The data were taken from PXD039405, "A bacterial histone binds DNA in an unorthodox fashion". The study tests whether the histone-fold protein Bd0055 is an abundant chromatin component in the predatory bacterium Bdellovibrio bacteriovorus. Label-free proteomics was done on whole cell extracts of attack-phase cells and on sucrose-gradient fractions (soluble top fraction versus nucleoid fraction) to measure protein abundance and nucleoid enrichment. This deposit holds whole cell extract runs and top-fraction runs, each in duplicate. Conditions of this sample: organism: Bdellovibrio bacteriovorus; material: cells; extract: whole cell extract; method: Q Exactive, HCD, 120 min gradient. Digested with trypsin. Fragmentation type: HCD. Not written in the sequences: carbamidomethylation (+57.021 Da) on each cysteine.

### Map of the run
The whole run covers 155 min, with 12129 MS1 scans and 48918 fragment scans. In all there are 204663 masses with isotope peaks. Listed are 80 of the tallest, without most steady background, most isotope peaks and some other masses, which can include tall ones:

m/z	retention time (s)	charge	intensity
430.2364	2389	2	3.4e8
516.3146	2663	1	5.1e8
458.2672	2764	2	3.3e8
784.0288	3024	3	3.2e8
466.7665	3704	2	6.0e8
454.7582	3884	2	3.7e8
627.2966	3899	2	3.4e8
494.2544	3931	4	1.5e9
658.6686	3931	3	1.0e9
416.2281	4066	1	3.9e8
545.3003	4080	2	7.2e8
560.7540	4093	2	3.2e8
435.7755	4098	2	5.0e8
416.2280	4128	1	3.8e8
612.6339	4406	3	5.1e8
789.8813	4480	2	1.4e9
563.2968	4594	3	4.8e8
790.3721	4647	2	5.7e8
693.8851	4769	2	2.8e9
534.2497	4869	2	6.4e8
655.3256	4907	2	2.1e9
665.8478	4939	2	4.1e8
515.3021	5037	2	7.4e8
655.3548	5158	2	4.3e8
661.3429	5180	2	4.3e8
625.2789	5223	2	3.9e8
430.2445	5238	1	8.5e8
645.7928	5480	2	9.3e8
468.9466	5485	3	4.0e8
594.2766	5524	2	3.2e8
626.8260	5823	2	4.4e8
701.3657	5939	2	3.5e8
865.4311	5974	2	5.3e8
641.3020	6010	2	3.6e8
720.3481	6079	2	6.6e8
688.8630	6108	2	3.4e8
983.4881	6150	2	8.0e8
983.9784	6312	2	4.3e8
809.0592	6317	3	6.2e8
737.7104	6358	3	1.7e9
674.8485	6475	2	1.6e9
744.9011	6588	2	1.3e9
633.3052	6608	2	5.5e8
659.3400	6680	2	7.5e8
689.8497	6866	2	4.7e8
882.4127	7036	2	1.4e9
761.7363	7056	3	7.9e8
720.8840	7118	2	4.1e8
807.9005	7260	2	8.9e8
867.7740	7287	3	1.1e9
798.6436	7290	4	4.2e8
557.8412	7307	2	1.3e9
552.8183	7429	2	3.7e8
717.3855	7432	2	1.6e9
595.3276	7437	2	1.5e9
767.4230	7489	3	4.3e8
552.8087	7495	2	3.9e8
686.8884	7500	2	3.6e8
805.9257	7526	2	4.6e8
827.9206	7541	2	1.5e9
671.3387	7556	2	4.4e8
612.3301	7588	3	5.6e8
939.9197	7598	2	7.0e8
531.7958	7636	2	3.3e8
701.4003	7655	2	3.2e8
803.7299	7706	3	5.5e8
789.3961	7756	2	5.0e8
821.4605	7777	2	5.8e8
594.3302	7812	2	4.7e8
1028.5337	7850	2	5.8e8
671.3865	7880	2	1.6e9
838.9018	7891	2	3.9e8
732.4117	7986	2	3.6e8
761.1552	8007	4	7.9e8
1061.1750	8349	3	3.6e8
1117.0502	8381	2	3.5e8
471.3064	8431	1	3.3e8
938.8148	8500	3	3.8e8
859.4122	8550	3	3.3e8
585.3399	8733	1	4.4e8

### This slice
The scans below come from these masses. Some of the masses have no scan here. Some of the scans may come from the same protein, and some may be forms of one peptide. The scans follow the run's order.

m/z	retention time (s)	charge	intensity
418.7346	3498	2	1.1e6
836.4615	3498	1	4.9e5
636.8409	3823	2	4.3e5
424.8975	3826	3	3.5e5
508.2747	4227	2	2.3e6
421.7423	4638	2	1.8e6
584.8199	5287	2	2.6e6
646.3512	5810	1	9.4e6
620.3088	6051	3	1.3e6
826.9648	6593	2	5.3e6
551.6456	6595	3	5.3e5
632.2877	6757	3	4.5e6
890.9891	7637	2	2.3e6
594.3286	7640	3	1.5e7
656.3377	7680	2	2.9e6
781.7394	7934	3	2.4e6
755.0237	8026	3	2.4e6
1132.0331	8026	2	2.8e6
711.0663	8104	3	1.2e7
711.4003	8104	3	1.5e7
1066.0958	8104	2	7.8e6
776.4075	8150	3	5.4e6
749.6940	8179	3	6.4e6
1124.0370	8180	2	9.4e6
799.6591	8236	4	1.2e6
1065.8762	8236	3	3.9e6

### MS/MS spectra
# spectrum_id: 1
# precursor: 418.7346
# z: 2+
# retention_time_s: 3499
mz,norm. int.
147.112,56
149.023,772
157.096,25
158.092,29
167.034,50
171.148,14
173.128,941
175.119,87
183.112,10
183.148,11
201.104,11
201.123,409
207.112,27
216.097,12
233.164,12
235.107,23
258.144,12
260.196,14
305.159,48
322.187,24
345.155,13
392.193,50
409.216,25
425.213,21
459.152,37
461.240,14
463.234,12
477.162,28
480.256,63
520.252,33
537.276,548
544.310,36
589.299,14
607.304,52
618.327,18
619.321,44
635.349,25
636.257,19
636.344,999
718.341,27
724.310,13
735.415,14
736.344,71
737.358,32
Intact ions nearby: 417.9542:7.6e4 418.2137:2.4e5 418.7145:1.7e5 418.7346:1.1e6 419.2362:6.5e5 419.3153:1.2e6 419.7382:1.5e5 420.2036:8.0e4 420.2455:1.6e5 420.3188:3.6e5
Possible identities:
1. TVVGASFR [0.99]
Fragment ions:
ion	m/z
internal-VG	157.096
y(1)-NH3	158.092
a(2)	173.128
y(1)	175.119
b(2)-H2O	183.112
b(2)	201.123
internal-SF-CO	207.112
internal-GAS	216.097
internal-SF	235.107
y(2)-NH3	305.159
y(2)	322.187
y(3)-NH3	392.193
y(3)	409.216
y(4)	480.256
y(5)-NH3	520.252
y(5)	537.276
y(6)-NH3	619.321
y(6)	636.344
y(7)	735.415

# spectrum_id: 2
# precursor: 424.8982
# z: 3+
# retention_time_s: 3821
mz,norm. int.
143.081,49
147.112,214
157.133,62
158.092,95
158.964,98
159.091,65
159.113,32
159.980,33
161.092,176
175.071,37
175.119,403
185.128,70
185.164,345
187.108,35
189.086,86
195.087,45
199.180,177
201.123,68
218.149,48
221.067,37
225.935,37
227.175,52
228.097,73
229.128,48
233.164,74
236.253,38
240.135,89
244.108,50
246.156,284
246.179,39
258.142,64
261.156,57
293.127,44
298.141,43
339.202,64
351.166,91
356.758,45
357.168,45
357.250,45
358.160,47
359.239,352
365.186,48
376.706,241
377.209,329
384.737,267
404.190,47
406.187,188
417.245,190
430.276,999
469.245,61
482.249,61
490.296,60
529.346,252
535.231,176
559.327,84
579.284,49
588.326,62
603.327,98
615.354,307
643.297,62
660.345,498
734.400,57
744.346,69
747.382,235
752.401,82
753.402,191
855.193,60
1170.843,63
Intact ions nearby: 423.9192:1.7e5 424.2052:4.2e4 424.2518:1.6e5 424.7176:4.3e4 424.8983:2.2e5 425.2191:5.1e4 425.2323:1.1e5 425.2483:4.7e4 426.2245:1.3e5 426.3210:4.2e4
Possible identities:
1. EKIDEEVALAR [0.99]
Fragment ions:
ion	m/z
y(1)-NH3	158.092
y(1)	175.119
y(2)-NH3	229.128
b(2)-H2O	240.135
y(2)	246.156
b(2)	258.142
internal-IDE	358.160
y(3)	359.239
y(4)	430.276
y(5)	529.346
b(6)	744.346

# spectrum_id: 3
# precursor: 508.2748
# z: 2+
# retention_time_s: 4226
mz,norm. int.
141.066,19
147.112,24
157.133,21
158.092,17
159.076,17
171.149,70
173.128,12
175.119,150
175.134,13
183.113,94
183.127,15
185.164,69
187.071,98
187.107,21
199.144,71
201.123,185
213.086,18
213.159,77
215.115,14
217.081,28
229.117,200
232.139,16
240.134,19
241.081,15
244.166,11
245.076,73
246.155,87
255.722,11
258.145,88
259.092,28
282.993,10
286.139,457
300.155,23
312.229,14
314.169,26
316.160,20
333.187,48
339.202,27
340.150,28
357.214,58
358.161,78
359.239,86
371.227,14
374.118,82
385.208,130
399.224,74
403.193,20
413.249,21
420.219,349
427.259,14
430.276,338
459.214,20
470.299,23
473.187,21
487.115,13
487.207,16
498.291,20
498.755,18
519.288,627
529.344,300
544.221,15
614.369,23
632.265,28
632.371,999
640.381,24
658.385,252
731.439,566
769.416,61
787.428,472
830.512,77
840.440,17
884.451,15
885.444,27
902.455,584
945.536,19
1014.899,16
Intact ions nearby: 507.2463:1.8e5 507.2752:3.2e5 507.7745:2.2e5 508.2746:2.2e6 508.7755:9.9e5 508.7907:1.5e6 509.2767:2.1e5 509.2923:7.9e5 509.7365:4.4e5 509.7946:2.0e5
Against scan 2, the neutral mass is about 257.14 Da lighter. Shared peaks include that scan's y(1), y(2), y(3), y(4) and y(5). Moved by the same mass: that scan's b(6) to 487.207 (b(4) here).
Possible identities:
1. IDEEVALAR [0.99]
Fragment ions:
ion	m/z
y(1)-NH3	158.092
y(1)	175.119
a(2)	201.123
b(2)	229.117
y(2)	246.155
internal-EVA	300.155
b(3)-H2O	340.150
b(3)	358.161
y(3)	359.239
internal-DEE	374.118
y(7)-H2O^2	385.208
y(4)-NH3	413.249
y(4)	430.276
internal-DEEV	473.187
b(4)	487.207
y(5)	529.344
y(6)-H2O	640.381
y(6)	658.385
y(7)-H2O	769.416
y(7)	787.428
y(8)-H2O	884.451
y(8)	902.455

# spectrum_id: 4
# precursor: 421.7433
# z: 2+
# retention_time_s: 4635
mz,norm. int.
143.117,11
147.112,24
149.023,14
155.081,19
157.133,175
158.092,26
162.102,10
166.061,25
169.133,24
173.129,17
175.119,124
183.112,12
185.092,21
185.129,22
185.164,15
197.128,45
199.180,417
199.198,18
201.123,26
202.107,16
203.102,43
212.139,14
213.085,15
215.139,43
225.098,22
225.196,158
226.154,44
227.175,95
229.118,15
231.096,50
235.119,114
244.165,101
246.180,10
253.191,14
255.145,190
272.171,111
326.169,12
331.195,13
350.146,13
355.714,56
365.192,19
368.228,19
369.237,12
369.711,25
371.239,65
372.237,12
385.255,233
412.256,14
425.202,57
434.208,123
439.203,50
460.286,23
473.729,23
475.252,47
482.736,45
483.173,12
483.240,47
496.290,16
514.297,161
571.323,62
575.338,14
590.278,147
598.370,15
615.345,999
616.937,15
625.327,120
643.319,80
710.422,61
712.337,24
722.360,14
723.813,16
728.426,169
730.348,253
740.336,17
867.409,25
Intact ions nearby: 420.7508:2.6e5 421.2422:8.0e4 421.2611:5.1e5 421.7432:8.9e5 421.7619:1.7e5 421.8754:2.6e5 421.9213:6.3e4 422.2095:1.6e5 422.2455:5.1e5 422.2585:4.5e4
Possible identities:
1. NLTELPR [0.90]
Fragment ions:
ion	m/z
y(1)-NH3	158.092
y(1)	175.119
internal-LT-H2O	197.128
internal-TE-CO	203.102
internal-TE-H2O	213.085
internal-LT	215.139
internal-TE	231.096
y(2)-NH3	255.145
y(2)	272.171
y(6)-H2O^2	355.714
y(3)-NH3	368.228
y(3)	385.255
y(4)-H2O	496.290
y(4)	514.297
y(5)	615.345
y(6)-H2O	710.422
y(6)	728.426

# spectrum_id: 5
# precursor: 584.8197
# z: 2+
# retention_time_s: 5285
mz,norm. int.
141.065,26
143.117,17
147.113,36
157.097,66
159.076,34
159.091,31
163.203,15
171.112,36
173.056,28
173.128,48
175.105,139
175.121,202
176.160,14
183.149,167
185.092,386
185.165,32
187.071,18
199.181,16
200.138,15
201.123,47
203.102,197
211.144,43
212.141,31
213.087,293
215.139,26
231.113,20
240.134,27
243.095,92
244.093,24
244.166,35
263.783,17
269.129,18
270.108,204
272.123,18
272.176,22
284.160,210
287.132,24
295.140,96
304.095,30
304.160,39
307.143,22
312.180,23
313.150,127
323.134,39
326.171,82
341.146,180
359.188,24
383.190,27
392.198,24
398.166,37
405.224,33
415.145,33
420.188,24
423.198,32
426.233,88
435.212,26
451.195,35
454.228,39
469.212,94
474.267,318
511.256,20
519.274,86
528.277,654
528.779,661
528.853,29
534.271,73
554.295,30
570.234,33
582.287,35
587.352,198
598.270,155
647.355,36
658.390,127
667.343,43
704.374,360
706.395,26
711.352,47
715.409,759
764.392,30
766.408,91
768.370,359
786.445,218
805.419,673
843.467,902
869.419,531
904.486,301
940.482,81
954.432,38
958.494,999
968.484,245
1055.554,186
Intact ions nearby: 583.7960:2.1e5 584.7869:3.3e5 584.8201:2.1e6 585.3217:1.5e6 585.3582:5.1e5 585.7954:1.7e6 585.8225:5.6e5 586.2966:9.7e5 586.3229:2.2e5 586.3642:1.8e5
Possible identities:
1. LPN[Deamidated]GAGALGIER [0.99]
Fragment ions:
ion	m/z
internal-LG-CO	143.117
internal-LG	171.112
internal-N[Deamidated]G	173.056
y(1)	175.121
a(2)	183.149
internal-PN[Deamidated]-CO	185.092
b(2)	211.144
internal-PN[Deamidated]	213.087
internal-N[Deamidated]GA	244.093
internal-PN[Deamidated]G	270.108
y(2)-NH3	287.132
y(2)	304.160
b(3)	326.171
internal-PN[Deamidated]GA	341.146
b(4)	383.190
internal-PN[Deamidated]GAG	398.166
a(5)	426.233
b(5)	454.228
y(4)	474.267
b(6)	511.256
y(11)-H2O^2	519.274
y(11)^2	528.277
y(11)^2 M+1	528.779
a(7)	554.295
b(7)	582.287
y(5)	587.352
y(6)	658.390
y(7)	715.409
y(8)	786.445
y(9)	843.467
y(10)-H2O	940.482
y(10)	958.494
y(11)	1055.554

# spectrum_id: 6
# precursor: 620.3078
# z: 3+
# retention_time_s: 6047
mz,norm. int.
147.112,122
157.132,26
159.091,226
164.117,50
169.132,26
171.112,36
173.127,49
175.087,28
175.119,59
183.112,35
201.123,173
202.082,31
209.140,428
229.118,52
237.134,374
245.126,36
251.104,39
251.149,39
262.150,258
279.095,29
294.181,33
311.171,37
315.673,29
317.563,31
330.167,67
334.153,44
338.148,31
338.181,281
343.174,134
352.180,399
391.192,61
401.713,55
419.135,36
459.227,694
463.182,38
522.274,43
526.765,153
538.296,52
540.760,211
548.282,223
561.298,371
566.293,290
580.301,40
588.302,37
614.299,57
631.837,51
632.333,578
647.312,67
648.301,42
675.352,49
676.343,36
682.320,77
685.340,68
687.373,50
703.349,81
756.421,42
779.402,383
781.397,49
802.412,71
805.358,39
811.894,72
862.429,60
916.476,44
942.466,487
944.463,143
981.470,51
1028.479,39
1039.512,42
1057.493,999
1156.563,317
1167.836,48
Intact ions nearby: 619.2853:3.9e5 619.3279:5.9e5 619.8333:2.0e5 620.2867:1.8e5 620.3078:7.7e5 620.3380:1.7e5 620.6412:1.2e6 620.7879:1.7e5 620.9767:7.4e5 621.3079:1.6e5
Possible identities:
1. HVDLTHVDYFAGIESR [0.99]
Fragment ions:
ion	m/z
internal-GI	171.112
y(1)	175.119
internal-DL-CO	201.123
a(2)	209.140
internal-DL	229.118
b(2)	237.134
y(2)-NH3	245.126
internal-DY-CO	251.104
y(2)	262.150
internal-DY	279.095
internal-DLT	330.167
b(3)-H2O	334.153
internal-THV	338.181
b(6)-H2O^2	343.174
b(6)^2	352.180
y(3)	391.192
b(7)^2	401.713
b(8)^2	459.227
a(5)	538.296
b(9)^2	540.760
b(5)-H2O	548.282
y(5)	561.298
b(5)	566.293
b(10)^2	614.299
y(6)	632.333
y(11)^2	647.312
a(6)	675.352
b(6)-H2O	685.340
b(6)	703.349
y(7)	779.402
b(7)	802.412
y(14)^2	811.894
y(8)	942.466
y(9)	1057.493
y(10)	1156.563

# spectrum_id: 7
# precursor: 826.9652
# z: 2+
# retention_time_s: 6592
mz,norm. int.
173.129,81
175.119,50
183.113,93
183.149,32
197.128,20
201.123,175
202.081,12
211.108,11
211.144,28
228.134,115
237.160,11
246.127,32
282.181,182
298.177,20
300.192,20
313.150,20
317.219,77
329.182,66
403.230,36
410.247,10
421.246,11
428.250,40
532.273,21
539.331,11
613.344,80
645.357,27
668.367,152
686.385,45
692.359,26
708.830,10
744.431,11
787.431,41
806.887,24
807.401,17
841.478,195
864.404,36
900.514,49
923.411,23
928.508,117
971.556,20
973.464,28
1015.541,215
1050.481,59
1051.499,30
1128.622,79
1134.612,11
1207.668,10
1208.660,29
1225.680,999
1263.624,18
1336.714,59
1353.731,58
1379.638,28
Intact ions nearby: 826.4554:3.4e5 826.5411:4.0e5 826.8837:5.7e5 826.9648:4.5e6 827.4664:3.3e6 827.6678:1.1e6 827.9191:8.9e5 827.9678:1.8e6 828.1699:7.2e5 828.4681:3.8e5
Possible identities:
1. VTVQPLSSPVLEVER [0.99]
Fragment ions:
ion	m/z
a(2)	173.129
y(1)	175.119
b(2)-H2O	183.113
internal-PL-CO	183.149
internal-PV	197.128
b(2)	201.123
internal-PL	211.144
internal-VQ	228.134
b(3)-H2O	282.181
internal-PLS	298.177
b(3)	300.192
internal-TVQ	329.182
y(3)	403.230
y(7)^2	421.246
b(4)	428.250
y(4)	532.273
y(11)^2	613.344
y(5)	645.357
y(12)-H2O^2	668.367
y(6)	744.431
y(7)	841.478
y(8)	928.508
y(9)	1015.541
y(10)	1128.622
y(11)-H2O	1207.668
y(11)-NH3	1208.660
y(11)	1225.680
y(12)-NH3	1336.714
y(12)	1353.731

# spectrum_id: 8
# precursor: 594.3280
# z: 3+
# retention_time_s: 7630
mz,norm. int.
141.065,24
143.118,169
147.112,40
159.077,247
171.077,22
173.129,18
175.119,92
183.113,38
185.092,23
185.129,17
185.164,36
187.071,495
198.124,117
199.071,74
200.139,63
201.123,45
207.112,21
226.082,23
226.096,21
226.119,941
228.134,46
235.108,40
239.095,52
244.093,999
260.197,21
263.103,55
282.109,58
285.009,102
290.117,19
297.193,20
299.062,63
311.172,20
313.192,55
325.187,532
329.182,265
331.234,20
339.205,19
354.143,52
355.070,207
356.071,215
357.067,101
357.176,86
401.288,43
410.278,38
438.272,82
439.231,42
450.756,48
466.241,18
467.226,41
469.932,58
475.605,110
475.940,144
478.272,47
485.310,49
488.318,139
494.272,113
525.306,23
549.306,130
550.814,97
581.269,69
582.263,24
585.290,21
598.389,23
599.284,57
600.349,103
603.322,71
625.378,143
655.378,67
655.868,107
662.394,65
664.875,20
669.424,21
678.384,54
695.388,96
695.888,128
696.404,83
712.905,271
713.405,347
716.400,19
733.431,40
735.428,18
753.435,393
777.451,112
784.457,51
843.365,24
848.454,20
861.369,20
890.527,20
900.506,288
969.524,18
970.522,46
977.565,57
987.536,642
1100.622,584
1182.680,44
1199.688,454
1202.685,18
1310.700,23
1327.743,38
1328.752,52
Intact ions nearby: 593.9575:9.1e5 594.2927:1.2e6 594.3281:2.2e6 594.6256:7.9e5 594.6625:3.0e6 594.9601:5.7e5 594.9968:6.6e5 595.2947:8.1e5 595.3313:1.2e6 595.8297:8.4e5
Possible identities:
1. DAGIPQVLSFGAHSLLR [0.99]
Fragment ions:
ion	m/z
a(2)	159.077
internal-LS-CO	173.129
y(1)	175.119
internal-LS-H2O	183.113
b(2)	187.071
internal-PQ-CO	198.124
internal-QV-CO	200.139
internal-LS	201.123
internal-SF-CO	207.112
b(3)-H2O	226.082
internal-PQ	226.119
internal-QV	228.134
internal-SF	235.108
b(3)	244.093
y(5)^2	313.192
internal-PQV	325.187
a(4)	329.182
internal-IPQ	339.205
b(4)	357.176
y(3)	401.288
internal-IPQV	438.272
y(8)^2	450.756
y(4)	488.318
y(9)^2	494.272
internal-PQVLS	525.306
y(10)^2	550.814
y(11)^2	600.349
y(5)	625.378
y(12)-H2O^2	655.378
y(12)-NH3^2	655.868
y(13)^2	712.905
y(13)^2 M+1	713.405
y(7)-H2O	735.428
y(7)	753.435
y(8)	900.506
y(9)-H2O	969.524
y(9)	987.536
y(10)	1100.622
y(11)	1199.688
y(12)	1327.743
y(12) M+1	1328.752
Another precursor seems to contribute: QQNIDFDADALAM[Oxidation]ALK (3+, m/z 593.96): y(1) 147.112, y(2) 260.197, y(3) 331.234, y(4) 478.272, y(5) 549.306, y(6) 662.394, y(7) 733.431, y(8) 848.454, b(7) 861.369

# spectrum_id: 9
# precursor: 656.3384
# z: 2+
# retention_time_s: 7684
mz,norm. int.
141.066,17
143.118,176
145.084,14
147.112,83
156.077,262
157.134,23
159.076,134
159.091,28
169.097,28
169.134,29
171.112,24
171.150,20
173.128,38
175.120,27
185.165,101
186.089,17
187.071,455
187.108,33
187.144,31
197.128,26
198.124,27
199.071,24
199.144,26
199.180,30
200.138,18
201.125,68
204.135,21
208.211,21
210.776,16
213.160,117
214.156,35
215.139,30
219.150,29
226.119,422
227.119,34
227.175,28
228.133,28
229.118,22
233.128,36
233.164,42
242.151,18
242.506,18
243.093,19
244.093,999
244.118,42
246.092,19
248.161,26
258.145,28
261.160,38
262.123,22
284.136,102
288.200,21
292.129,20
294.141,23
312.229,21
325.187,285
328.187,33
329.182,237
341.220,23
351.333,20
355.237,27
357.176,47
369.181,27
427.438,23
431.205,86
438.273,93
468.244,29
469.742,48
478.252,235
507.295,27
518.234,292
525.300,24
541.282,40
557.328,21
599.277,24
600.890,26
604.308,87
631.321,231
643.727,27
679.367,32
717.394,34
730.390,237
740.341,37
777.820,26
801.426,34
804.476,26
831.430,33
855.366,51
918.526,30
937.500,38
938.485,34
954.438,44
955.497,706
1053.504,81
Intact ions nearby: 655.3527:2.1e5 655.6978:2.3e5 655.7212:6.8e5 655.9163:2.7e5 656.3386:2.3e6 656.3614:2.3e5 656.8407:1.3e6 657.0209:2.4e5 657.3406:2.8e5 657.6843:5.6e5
Relative to scan 8, this peptide measures about 469.30 Da lighter. Shared peaks include scan 8's b(2), b(3) and b(4). Shifted by that mass: scan 8's y(5) to 156.077 (y(1) here), y(7) to 284.136 (y(3) here), y(8) to 431.205 (y(4) here), y(9) to 518.234 (y(5) here), y(10) to 631.321 (y(6) here).
Possible identities:
1. DAGIPQVLSFGAH [0.99]
Fragment ions:
ion	m/z
internal-GI-CO	143.118
y(1)	156.077
a(2)	159.076
internal-GI	171.112
internal-LS-CO	173.128
internal-VL-CO	185.165
b(2)	187.071
internal-PQ-CO	198.124
internal-QV-CO	200.138
internal-LS	201.125
internal-VL	213.160
internal-PQ	226.119
internal-QV	228.133
internal-AGI	242.151
b(3)	244.093
y(3)	284.136
internal-SFG	292.129
internal-PQV	325.187
a(4)	329.182
internal-QVL	341.220
b(4)	357.176
y(4)	431.205
internal-IPQV	438.273
y(9)-NH3^2	469.742
y(9)^2	478.252
y(5)	518.234
internal-PQVLS	525.300
y(6)	631.321
y(7)	730.390
y(9)-H2O	937.500
y(9)-NH3	938.485
y(9)	955.497

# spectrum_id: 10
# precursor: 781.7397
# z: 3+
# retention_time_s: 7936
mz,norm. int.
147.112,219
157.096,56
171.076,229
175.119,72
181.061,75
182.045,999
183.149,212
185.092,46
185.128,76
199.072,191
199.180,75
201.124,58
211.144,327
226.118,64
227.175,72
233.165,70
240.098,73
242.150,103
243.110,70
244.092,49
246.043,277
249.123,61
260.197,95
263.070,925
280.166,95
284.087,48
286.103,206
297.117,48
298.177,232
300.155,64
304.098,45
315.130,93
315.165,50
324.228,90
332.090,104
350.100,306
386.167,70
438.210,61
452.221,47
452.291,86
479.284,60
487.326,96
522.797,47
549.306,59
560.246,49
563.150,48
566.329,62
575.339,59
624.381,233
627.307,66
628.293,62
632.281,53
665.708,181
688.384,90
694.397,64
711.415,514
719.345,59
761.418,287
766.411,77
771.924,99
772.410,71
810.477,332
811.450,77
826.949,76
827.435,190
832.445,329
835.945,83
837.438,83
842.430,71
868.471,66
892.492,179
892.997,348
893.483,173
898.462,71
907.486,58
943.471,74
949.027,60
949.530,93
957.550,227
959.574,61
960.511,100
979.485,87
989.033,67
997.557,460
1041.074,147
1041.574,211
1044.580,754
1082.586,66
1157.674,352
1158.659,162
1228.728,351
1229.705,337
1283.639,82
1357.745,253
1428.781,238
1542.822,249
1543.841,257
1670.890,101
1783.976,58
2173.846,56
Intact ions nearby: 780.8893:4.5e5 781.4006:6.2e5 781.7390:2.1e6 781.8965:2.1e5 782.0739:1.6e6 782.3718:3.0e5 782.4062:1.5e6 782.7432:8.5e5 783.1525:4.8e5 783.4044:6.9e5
Possible identities:
1. DM[Oxidation]SPLLQNAEALSFVSHNLLK [0.99]
Fragment ions:
ion	m/z
y(1)	147.112
internal-SP-CO	157.096
internal-PL-CO	183.149
internal-SP	185.092
internal-AL	185.128
b(2)-CH4SO	199.072
internal-LL-CO	199.180
internal-LS	201.124
internal-PL	211.144
internal-LL	227.175
internal-LQ	242.150
internal-QN	243.110
y(2)	260.197
b(2)	263.070
internal-SPL-H2O	280.166
b(3)-CH4SO	286.103
internal-NAE-H2O	297.117
internal-SPL	298.177
internal-NAE	315.130
internal-PLL	324.228
b(3)-H2O	332.090
b(3)	350.100
internal-NAEA	386.167
internal-VSHN	438.210
y(8)^2	479.284
y(4)	487.326
y(9)^2	522.797
b(5)	560.246
internal-PLLQN	566.329
y(5)	624.381
y(6)-NH3	694.397
y(6)	711.415
y(14)^2	771.924
y(7)	810.477
y(15)-H2O^2	826.949
y(15)-NH3^2	827.435
y(15)^2	835.945
y(16)^2	892.492
y(16)^2 M+1	892.997
y(17)^2	949.027
y(17)^2 M+1	949.530
y(8)	957.550
y(18)-NH3^2	989.033
y(18)^2	997.557
y(19)^2	1041.074
y(19)^2 M+1	1041.574
y(9)	1044.580
y(10)	1157.674
y(11)	1228.728
y(12)	1357.745
y(13)	1428.781
y(14)	1542.822
y(15)	1670.890
y(16)	1783.976

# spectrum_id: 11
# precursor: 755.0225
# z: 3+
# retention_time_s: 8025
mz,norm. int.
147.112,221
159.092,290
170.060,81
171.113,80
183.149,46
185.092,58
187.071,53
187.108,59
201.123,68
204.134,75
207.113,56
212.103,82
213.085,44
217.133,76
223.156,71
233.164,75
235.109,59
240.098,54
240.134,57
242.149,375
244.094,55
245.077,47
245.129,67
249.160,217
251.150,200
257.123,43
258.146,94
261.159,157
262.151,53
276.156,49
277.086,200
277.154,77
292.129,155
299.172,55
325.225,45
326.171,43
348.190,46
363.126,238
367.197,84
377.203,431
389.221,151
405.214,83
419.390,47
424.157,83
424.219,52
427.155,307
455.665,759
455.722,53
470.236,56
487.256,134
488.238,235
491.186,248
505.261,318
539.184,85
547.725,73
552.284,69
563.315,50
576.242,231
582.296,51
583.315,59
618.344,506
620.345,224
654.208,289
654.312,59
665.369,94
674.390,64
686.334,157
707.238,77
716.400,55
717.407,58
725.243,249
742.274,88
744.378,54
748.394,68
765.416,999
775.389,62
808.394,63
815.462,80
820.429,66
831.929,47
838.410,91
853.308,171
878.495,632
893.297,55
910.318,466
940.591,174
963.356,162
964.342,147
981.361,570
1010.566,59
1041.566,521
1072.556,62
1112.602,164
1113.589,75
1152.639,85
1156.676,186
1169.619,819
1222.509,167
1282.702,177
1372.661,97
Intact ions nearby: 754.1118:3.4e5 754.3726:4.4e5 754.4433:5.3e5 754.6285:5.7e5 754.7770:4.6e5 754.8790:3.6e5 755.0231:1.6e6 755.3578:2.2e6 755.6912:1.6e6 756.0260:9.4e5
Possible identities:
1. M[Oxidation]EFDDAQGALGAYLFLQTEK [0.99]
Fragment ions:
ion	m/z
y(1)	147.112
internal-LG	171.113
internal-DA	187.071
internal-AY-CO	207.113
b(2)-CH4SO	213.085
internal-LF-CO	233.164
internal-AY	235.109
internal-LQ	242.149
internal-YL-CO	249.160
internal-AQG	257.123
y(2)-H2O	258.146
internal-LF	261.159
y(2)	276.156
b(2)	277.086
internal-YL	277.154
internal-GAY	292.129
internal-GALG	299.172
internal-AYL	348.190
y(3)	377.203
internal-FLQ	389.221
internal-LGAY	405.214
b(3)	424.157
y(4)-H2O	487.256
y(4)-NH3	488.238
y(4)	505.261
b(4)	539.184
y(5)	618.344
b(5)	654.208
b(6)-H2O	707.238
b(6)	725.243
y(6)-NH3	748.394
y(6)	765.416
b(7)	853.308
y(7)	878.495
b(8)-NH3	893.297
b(8)	910.318
b(9)-H2O	963.356
b(9)-NH3	964.342
b(9)	981.361
y(8)	1041.566
y(9)	1112.602
y(10)	1169.619
b(12)	1222.509
y(11)	1282.702

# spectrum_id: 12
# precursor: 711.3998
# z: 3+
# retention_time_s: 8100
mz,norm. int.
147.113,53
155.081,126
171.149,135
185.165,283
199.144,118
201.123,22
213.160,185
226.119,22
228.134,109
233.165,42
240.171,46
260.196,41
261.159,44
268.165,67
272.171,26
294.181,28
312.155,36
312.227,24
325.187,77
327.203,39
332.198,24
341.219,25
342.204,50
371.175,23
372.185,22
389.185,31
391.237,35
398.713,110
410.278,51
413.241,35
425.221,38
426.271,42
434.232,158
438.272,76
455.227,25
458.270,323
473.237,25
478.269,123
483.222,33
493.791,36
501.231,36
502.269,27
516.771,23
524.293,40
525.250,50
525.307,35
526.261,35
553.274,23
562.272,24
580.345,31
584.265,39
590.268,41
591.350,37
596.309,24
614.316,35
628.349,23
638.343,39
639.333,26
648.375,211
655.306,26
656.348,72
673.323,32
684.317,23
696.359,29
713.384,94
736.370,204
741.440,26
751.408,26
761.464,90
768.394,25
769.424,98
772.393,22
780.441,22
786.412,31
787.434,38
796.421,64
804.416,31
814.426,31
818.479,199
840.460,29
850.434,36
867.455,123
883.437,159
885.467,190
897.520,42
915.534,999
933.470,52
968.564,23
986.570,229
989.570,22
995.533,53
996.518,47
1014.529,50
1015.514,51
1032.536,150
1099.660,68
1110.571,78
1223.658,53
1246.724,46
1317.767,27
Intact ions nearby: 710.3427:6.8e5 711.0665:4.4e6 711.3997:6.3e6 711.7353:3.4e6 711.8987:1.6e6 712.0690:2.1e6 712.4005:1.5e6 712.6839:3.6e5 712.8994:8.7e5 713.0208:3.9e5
Possible identities:
1. LVEASNVTAFLAPGIGISMIK with an M+1 precursor [0.99]
Fragment ions:
ion	m/z
y(1)	147.113
internal-PG	155.081
a(2)	185.165
internal-VT	201.123
b(2)	213.160
internal-APG	226.119
internal-GIG	228.134
internal-FL-CO	233.165
y(2)	260.196
internal-FL	261.159
internal-PGI	268.165
internal-PGIG	325.187
internal-AFL	332.198
internal-GIGI	341.219
b(3)	342.204
internal-ASNV	372.185
internal-GISM	389.185
y(3)	391.237
b(4)	413.241
internal-PGIGI	438.272
y(9)^2	458.270
y(4)	478.269
y(10)^2	493.791
internal-PGIGIS	525.307
y(5)	591.350
b(6)-H2O	596.309
b(6)	614.316
y(6)	648.375
b(7)-NH3	696.359
b(7)	713.384
y(7)	761.464
b(8)-H2O	796.421
b(8)	814.426
y(8)	818.479
b(9)-H2O	867.455
b(9)	885.467
y(9)-H2O	897.520
y(9)	915.534
y(10)-H2O	968.564
y(10)	986.570
b(10)-H2O	1014.529
b(10)-NH3	1015.514
b(10)	1032.536
y(11)	1099.660
y(12)	1246.724
y(13)	1317.767

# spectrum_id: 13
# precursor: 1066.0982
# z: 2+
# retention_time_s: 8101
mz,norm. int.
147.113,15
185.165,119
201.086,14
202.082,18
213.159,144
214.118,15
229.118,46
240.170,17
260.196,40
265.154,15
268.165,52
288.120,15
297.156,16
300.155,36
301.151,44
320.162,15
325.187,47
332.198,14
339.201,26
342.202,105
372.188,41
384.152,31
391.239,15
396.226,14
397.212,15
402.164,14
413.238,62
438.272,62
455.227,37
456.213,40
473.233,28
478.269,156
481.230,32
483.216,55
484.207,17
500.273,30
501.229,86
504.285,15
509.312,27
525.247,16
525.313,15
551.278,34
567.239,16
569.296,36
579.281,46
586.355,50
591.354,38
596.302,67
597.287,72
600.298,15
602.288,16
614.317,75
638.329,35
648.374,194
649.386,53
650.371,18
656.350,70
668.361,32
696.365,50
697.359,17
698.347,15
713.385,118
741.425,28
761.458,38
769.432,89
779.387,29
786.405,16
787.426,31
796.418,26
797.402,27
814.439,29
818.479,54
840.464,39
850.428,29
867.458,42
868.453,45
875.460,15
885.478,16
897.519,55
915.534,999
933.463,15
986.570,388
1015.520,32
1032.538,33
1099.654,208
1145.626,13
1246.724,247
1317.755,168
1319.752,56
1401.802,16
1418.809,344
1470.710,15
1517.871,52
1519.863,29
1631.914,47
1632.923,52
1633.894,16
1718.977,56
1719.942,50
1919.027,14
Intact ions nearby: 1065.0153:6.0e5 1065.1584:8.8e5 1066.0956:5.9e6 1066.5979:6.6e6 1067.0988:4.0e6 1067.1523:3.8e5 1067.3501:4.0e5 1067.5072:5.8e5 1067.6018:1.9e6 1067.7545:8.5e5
Possible identities:
1. LVEASNVTAFLAPGIGISMIK [0.99]
Fragment ions:
ion	m/z
y(1)	147.113
a(2)	185.165
internal-EA	201.086
internal-SN	202.082
b(2)	213.159
internal-NV	214.118
internal-VE	229.118
y(2)	260.196
internal-PGI	268.165
internal-EAS	288.120
internal-VEA	300.155
internal-SNV	301.151
internal-TAF	320.162
internal-PGIG	325.187
internal-AFL	332.198
internal-LAPG	339.201
b(3)	342.202
internal-ASNV	372.188
y(3)	391.239
internal-EASN	402.164
b(4)	413.238
internal-PGIGI	438.272
y(4)	478.269
b(5)	500.273
y(5)	591.354
b(6)-H2O	596.302
b(6)-NH3	597.287
b(6)	614.317
y(6)	648.374
y(13)-H2O^2	650.371
b(7)-NH3	696.365
b(7)	713.385
y(7)	761.458
b(8)-H2O	796.418
b(8)-NH3	797.402
b(8)	814.439
y(8)	818.479
b(9)-H2O	867.458
b(9)	885.478
y(9)-H2O	897.519
y(9)	915.534
y(10)	986.570
b(10)-NH3	1015.520
b(10)	1032.538
y(11)	1099.654
b(11)	1145.626
y(12)	1246.724
y(13)	1317.755
y(14)	1418.809
y(15)	1517.871
y(16)	1631.914
y(16) M+1	1632.923
y(19)	1919.027

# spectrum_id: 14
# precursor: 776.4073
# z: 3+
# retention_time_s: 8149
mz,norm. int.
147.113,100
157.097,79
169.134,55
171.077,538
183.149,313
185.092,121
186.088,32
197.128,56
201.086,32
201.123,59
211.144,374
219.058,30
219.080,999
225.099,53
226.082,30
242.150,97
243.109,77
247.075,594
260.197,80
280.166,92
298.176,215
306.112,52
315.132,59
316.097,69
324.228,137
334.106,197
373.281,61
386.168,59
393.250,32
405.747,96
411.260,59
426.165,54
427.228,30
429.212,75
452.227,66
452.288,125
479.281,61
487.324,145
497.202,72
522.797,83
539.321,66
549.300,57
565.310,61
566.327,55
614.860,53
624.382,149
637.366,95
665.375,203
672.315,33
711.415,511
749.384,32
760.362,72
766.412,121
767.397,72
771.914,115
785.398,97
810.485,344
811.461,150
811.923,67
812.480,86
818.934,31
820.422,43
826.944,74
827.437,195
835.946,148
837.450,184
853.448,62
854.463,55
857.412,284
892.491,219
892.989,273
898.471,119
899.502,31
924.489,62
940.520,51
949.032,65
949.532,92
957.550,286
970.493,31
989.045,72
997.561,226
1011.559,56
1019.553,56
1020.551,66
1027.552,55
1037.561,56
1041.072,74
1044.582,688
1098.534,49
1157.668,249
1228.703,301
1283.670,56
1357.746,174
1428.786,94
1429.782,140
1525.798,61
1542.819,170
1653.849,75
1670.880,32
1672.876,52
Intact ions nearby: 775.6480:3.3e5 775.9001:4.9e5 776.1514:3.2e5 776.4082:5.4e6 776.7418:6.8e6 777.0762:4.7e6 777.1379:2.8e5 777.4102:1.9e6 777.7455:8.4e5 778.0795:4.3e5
Relative to scan 10, the neutral mass is about 16.00 Da lighter. Shared peaks include scan 10's y(14), y(14)^2, y(15), y(15)^2, y(16)^2, y(17)^2, y(18)^2 and y(19)^2. Shifted by that mass: that scan's b(2) to 247.075, b(3) to 334.106.
Possible identities:
1. DMSPLLQNAEALSFVSHNLLK [0.99]
Fragment ions:
ion	m/z
y(1)	147.113
internal-SP-CO	157.097
internal-PL-CO	183.149
internal-SP	185.092
internal-NA	186.088
internal-AE	201.086
internal-LS	201.123
internal-PL	211.144
a(2)	219.080
internal-SH	225.099
internal-LQ	242.150
internal-QN	243.109
b(2)	247.075
y(2)	260.197
internal-SPL-H2O	280.166
internal-SPL	298.176
a(3)	306.112
internal-NAE	315.132
b(3)-H2O	316.097
internal-PLL	324.228
b(3)	334.106
y(3)	373.281
internal-NAEA	386.168
y(7)^2	405.747
internal-SPLL	411.260
internal-LQNA	427.228
internal-SHNL	452.227
internal-PLLQ	452.288
y(8)^2	479.281
y(4)	487.324
y(9)^2	522.797
internal-PLLQN	566.327
y(11)^2	614.860
y(5)	624.382
internal-PLLQNA	637.366
y(18)^3	665.375
y(6)	711.415
y(14)^2	771.914
y(7)	810.485
y(15)-H2O^2	826.944
y(15)-NH3^2	827.437
y(15)^2	835.946
y(16)^2	892.491
y(16)^2 M+1	892.989
y(8)-NH3	940.520
y(17)^2	949.032
y(17)^2 M+1	949.532
y(8)	957.550
y(18)-NH3^2	989.045
y(18)^2	997.561
y(9)-NH3	1027.552
y(19)^2	1041.072
y(9)	1044.582
y(10)	1157.668
y(11)	1228.703
y(12)	1357.746
y(13)	1428.786
y(13) M+1	1429.782
y(14)-NH3	1525.798
y(14)	1542.819
y(15)-NH3	1653.849
y(15)	1670.880

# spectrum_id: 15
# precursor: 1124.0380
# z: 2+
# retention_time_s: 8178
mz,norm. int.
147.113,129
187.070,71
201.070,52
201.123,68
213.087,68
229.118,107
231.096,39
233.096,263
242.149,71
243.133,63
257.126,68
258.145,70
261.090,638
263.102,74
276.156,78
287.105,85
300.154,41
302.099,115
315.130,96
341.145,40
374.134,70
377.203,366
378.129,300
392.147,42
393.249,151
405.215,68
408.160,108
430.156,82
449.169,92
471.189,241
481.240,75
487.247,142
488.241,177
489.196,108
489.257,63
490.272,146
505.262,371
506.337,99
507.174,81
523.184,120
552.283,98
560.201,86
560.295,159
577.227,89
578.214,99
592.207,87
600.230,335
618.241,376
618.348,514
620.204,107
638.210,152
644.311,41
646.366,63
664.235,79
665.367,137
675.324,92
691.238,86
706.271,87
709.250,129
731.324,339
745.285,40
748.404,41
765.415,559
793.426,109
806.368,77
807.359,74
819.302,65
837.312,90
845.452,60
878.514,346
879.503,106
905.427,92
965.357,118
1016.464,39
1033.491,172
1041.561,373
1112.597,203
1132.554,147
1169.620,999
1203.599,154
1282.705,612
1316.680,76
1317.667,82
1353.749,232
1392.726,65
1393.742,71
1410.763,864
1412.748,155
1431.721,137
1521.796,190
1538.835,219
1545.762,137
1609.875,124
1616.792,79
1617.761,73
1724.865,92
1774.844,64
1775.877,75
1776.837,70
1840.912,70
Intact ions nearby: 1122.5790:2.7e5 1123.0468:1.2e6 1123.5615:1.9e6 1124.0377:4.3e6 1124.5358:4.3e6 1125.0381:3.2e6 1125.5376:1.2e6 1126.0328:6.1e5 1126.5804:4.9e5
Against scan 11, the neutral mass is about 15.98 Da lighter. The peaks in common include that scan's y(3), y(4), y(5), y(6), y(8), y(9), y(10) and y(11). Moved by the same mass: that scan's b(5) to 638.210, b(6) to 709.250, b(7) to 837.312, b(9) to 965.357.
Possible identities:
1. MEFDDAQGALGAYLFLQTEK [0.99]
Fragment ions:
ion	m/z
y(1)	147.113
internal-DA	187.070
internal-TE-H2O	213.087
internal-TE	231.096
a(2)	233.096
internal-LQ	242.149
internal-AQG	257.126
y(2)-H2O	258.145
b(2)	261.090
internal-FD	263.102
y(2)	276.156
internal-DDA	302.099
internal-DAQ	315.130
internal-EFD-H2O	374.134
y(3)	377.203
internal-FDD	378.129
internal-EFD	392.147
internal-LGAY	405.215
b(3)	408.160
internal-DDAQ	430.156
internal-FDDA	449.169
y(4)-H2O	487.247
y(4)-NH3	488.241
y(4)	505.262
internal-EFDD	507.174
b(4)	523.184
y(5)	618.348
b(5)-H2O	620.204
b(5)	638.210
b(6)-H2O	691.238
b(6)	709.250
y(6)	765.415
b(7)-H2O	819.302
b(7)	837.312
b(9)	965.357
y(8)	1041.561
y(9)	1112.597
y(10)	1169.620
y(11)	1282.705
y(12)	1353.749
y(13)-NH3	1393.742
y(13)	1410.763
y(14)-NH3	1521.796
y(14)	1538.835
y(15)	1609.875
y(16)	1724.865

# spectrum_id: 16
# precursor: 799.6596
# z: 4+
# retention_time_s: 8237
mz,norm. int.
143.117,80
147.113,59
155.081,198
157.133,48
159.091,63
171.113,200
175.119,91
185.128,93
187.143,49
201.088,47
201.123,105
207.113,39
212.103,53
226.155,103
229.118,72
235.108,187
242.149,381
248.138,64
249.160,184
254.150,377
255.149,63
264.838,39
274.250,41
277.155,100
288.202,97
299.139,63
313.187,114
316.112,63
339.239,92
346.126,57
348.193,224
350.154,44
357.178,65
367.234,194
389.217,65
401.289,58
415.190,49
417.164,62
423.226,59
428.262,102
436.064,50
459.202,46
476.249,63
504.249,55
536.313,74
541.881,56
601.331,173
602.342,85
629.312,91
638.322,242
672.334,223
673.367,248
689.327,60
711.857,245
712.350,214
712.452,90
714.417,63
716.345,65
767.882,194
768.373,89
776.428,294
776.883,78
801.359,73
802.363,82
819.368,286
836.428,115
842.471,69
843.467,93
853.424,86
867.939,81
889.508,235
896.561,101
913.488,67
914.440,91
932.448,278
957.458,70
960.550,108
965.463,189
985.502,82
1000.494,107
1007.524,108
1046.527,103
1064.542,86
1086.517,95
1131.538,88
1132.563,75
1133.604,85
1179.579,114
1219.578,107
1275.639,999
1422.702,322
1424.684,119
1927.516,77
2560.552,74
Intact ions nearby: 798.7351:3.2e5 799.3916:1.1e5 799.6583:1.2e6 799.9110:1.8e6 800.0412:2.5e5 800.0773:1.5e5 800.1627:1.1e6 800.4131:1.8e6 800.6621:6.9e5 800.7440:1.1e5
Possible identities:
1. VAADFGSGGGLPGVIYAIQFPNVEYHLFEK [0.99]
Fragment ions:
ion	m/z
a(2)	143.117
y(1)	147.113
b(2)	171.113
b(3)	242.149
internal-PGV	254.150
internal-AIQ	313.187
internal-IYA	348.193
b(4)	357.178
internal-LPGV	367.234
internal-IQF	389.217
y(3)	423.226
a(5)	476.249
b(5)	504.249
y(4)	536.313
internal-PGVIYA	601.331
y(10)-H2O^2	629.312
y(10)^2	638.322
y(5)	673.367
y(11)^2	711.857
b(10)-H2O	801.359
b(10)	819.368
y(6)	836.428
y(14)^2	867.939
b(11)-H2O	914.440
b(11)	932.448
y(7)	965.463
y(27)^3	985.502
y(8)-H2O	1046.527
y(8)	1064.542
b(13)	1086.517
y(10)	1275.639
y(11)	1422.702

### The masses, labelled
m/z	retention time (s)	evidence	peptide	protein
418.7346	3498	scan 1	TVVGASFR	Outer membrane protein beta-barrel domain-containing protein (Q6MI35)
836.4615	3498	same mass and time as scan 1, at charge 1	TVVGASFR	Outer membrane protein beta-barrel domain-containing protein (Q6MI35)
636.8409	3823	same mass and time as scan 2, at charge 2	EKIDEEVALAR	rsmG1
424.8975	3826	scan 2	EKIDEEVALAR	rsmG1
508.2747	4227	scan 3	IDEEVALAR	rsmG1
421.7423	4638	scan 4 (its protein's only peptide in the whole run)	NLTELPR	tRNA-uridine aminocarboxypropyltransferase (A0A150WET4) (rests on one peptide)
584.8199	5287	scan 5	LPN[Deamidated]GAGALGIER	Outer membrane protein beta-barrel domain-containing protein (Q6MI35)
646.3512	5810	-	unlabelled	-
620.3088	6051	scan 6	HVDLTHVDYFAGIESR	apt
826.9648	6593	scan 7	VTVQPLSSPVLEVER	rsmG1
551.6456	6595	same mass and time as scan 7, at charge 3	VTVQPLSSPVLEVER	rsmG1
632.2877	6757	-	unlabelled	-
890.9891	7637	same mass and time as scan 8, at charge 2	DAGIPQVLSFGAHSLLR	Outer membrane protein beta-barrel domain-containing protein (Q6MI35)
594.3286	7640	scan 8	DAGIPQVLSFGAHSLLR	Outer membrane protein beta-barrel domain-containing protein (Q6MI35)
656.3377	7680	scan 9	DAGIPQVLSFGAH	Outer membrane protein beta-barrel domain-containing protein (Q6MI35)
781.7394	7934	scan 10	DM[Oxidation]SPLLQNAEALSFVSHNLLK	apt
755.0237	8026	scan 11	M[Oxidation]EFDDAQGALGAYLFLQTEK	Outer membrane protein beta-barrel domain-containing protein (Q6MI35)
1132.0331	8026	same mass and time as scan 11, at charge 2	M[Oxidation]EFDDAQGALGAYLFLQTEK	Outer membrane protein beta-barrel domain-containing protein (Q6MI35)
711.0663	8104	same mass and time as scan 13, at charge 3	LVEASNVTAFLAPGIGISMIK	Outer membrane protein beta-barrel domain-containing protein (Q6MI35)
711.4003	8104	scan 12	LVEASNVTAFLAPGIGISMIK with an M+1 precursor	Outer membrane protein beta-barrel domain-containing protein (Q6MI35)
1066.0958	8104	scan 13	LVEASNVTAFLAPGIGISMIK	Outer membrane protein beta-barrel domain-containing protein (Q6MI35)
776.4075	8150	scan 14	DMSPLLQNAEALSFVSHNLLK	apt
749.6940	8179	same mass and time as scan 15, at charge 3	MEFDDAQGALGAYLFLQTEK	Outer membrane protein beta-barrel domain-containing protein (Q6MI35)
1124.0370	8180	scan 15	MEFDDAQGALGAYLFLQTEK	Outer membrane protein beta-barrel domain-containing protein (Q6MI35)
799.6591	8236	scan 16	VAADFGSGGGLPGVIYAIQFPNVEYHLFEK	rsmG1
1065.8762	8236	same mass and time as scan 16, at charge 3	VAADFGSGGGLPGVIYAIQFPNVEYHLFEK	rsmG1

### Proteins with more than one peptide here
- Scans 1, 5, 8, 9, 11, 12, 13 and 15: 6 peptides of Outer membrane protein beta-barrel domain-containing protein (Bd3340, Q6MI35). These scans cover residues 47-66, 68-105, 113-120 and 127-138 of its 164 residues.
- Scans 2, 3, 7 and 16: 4 peptides of Ribosomal RNA small subunit methyltransferase G 1 (rsmG1, Q6MQY9). These scans cover residues 72-101, 168-178 and 186-200 of its 205 residues.
- Scans 6, 10 and 14: 2 peptides of Adenine phosphoribosyltransferase (apt, Q6MPK7). These scans cover residues 22-58 of its 165 residues.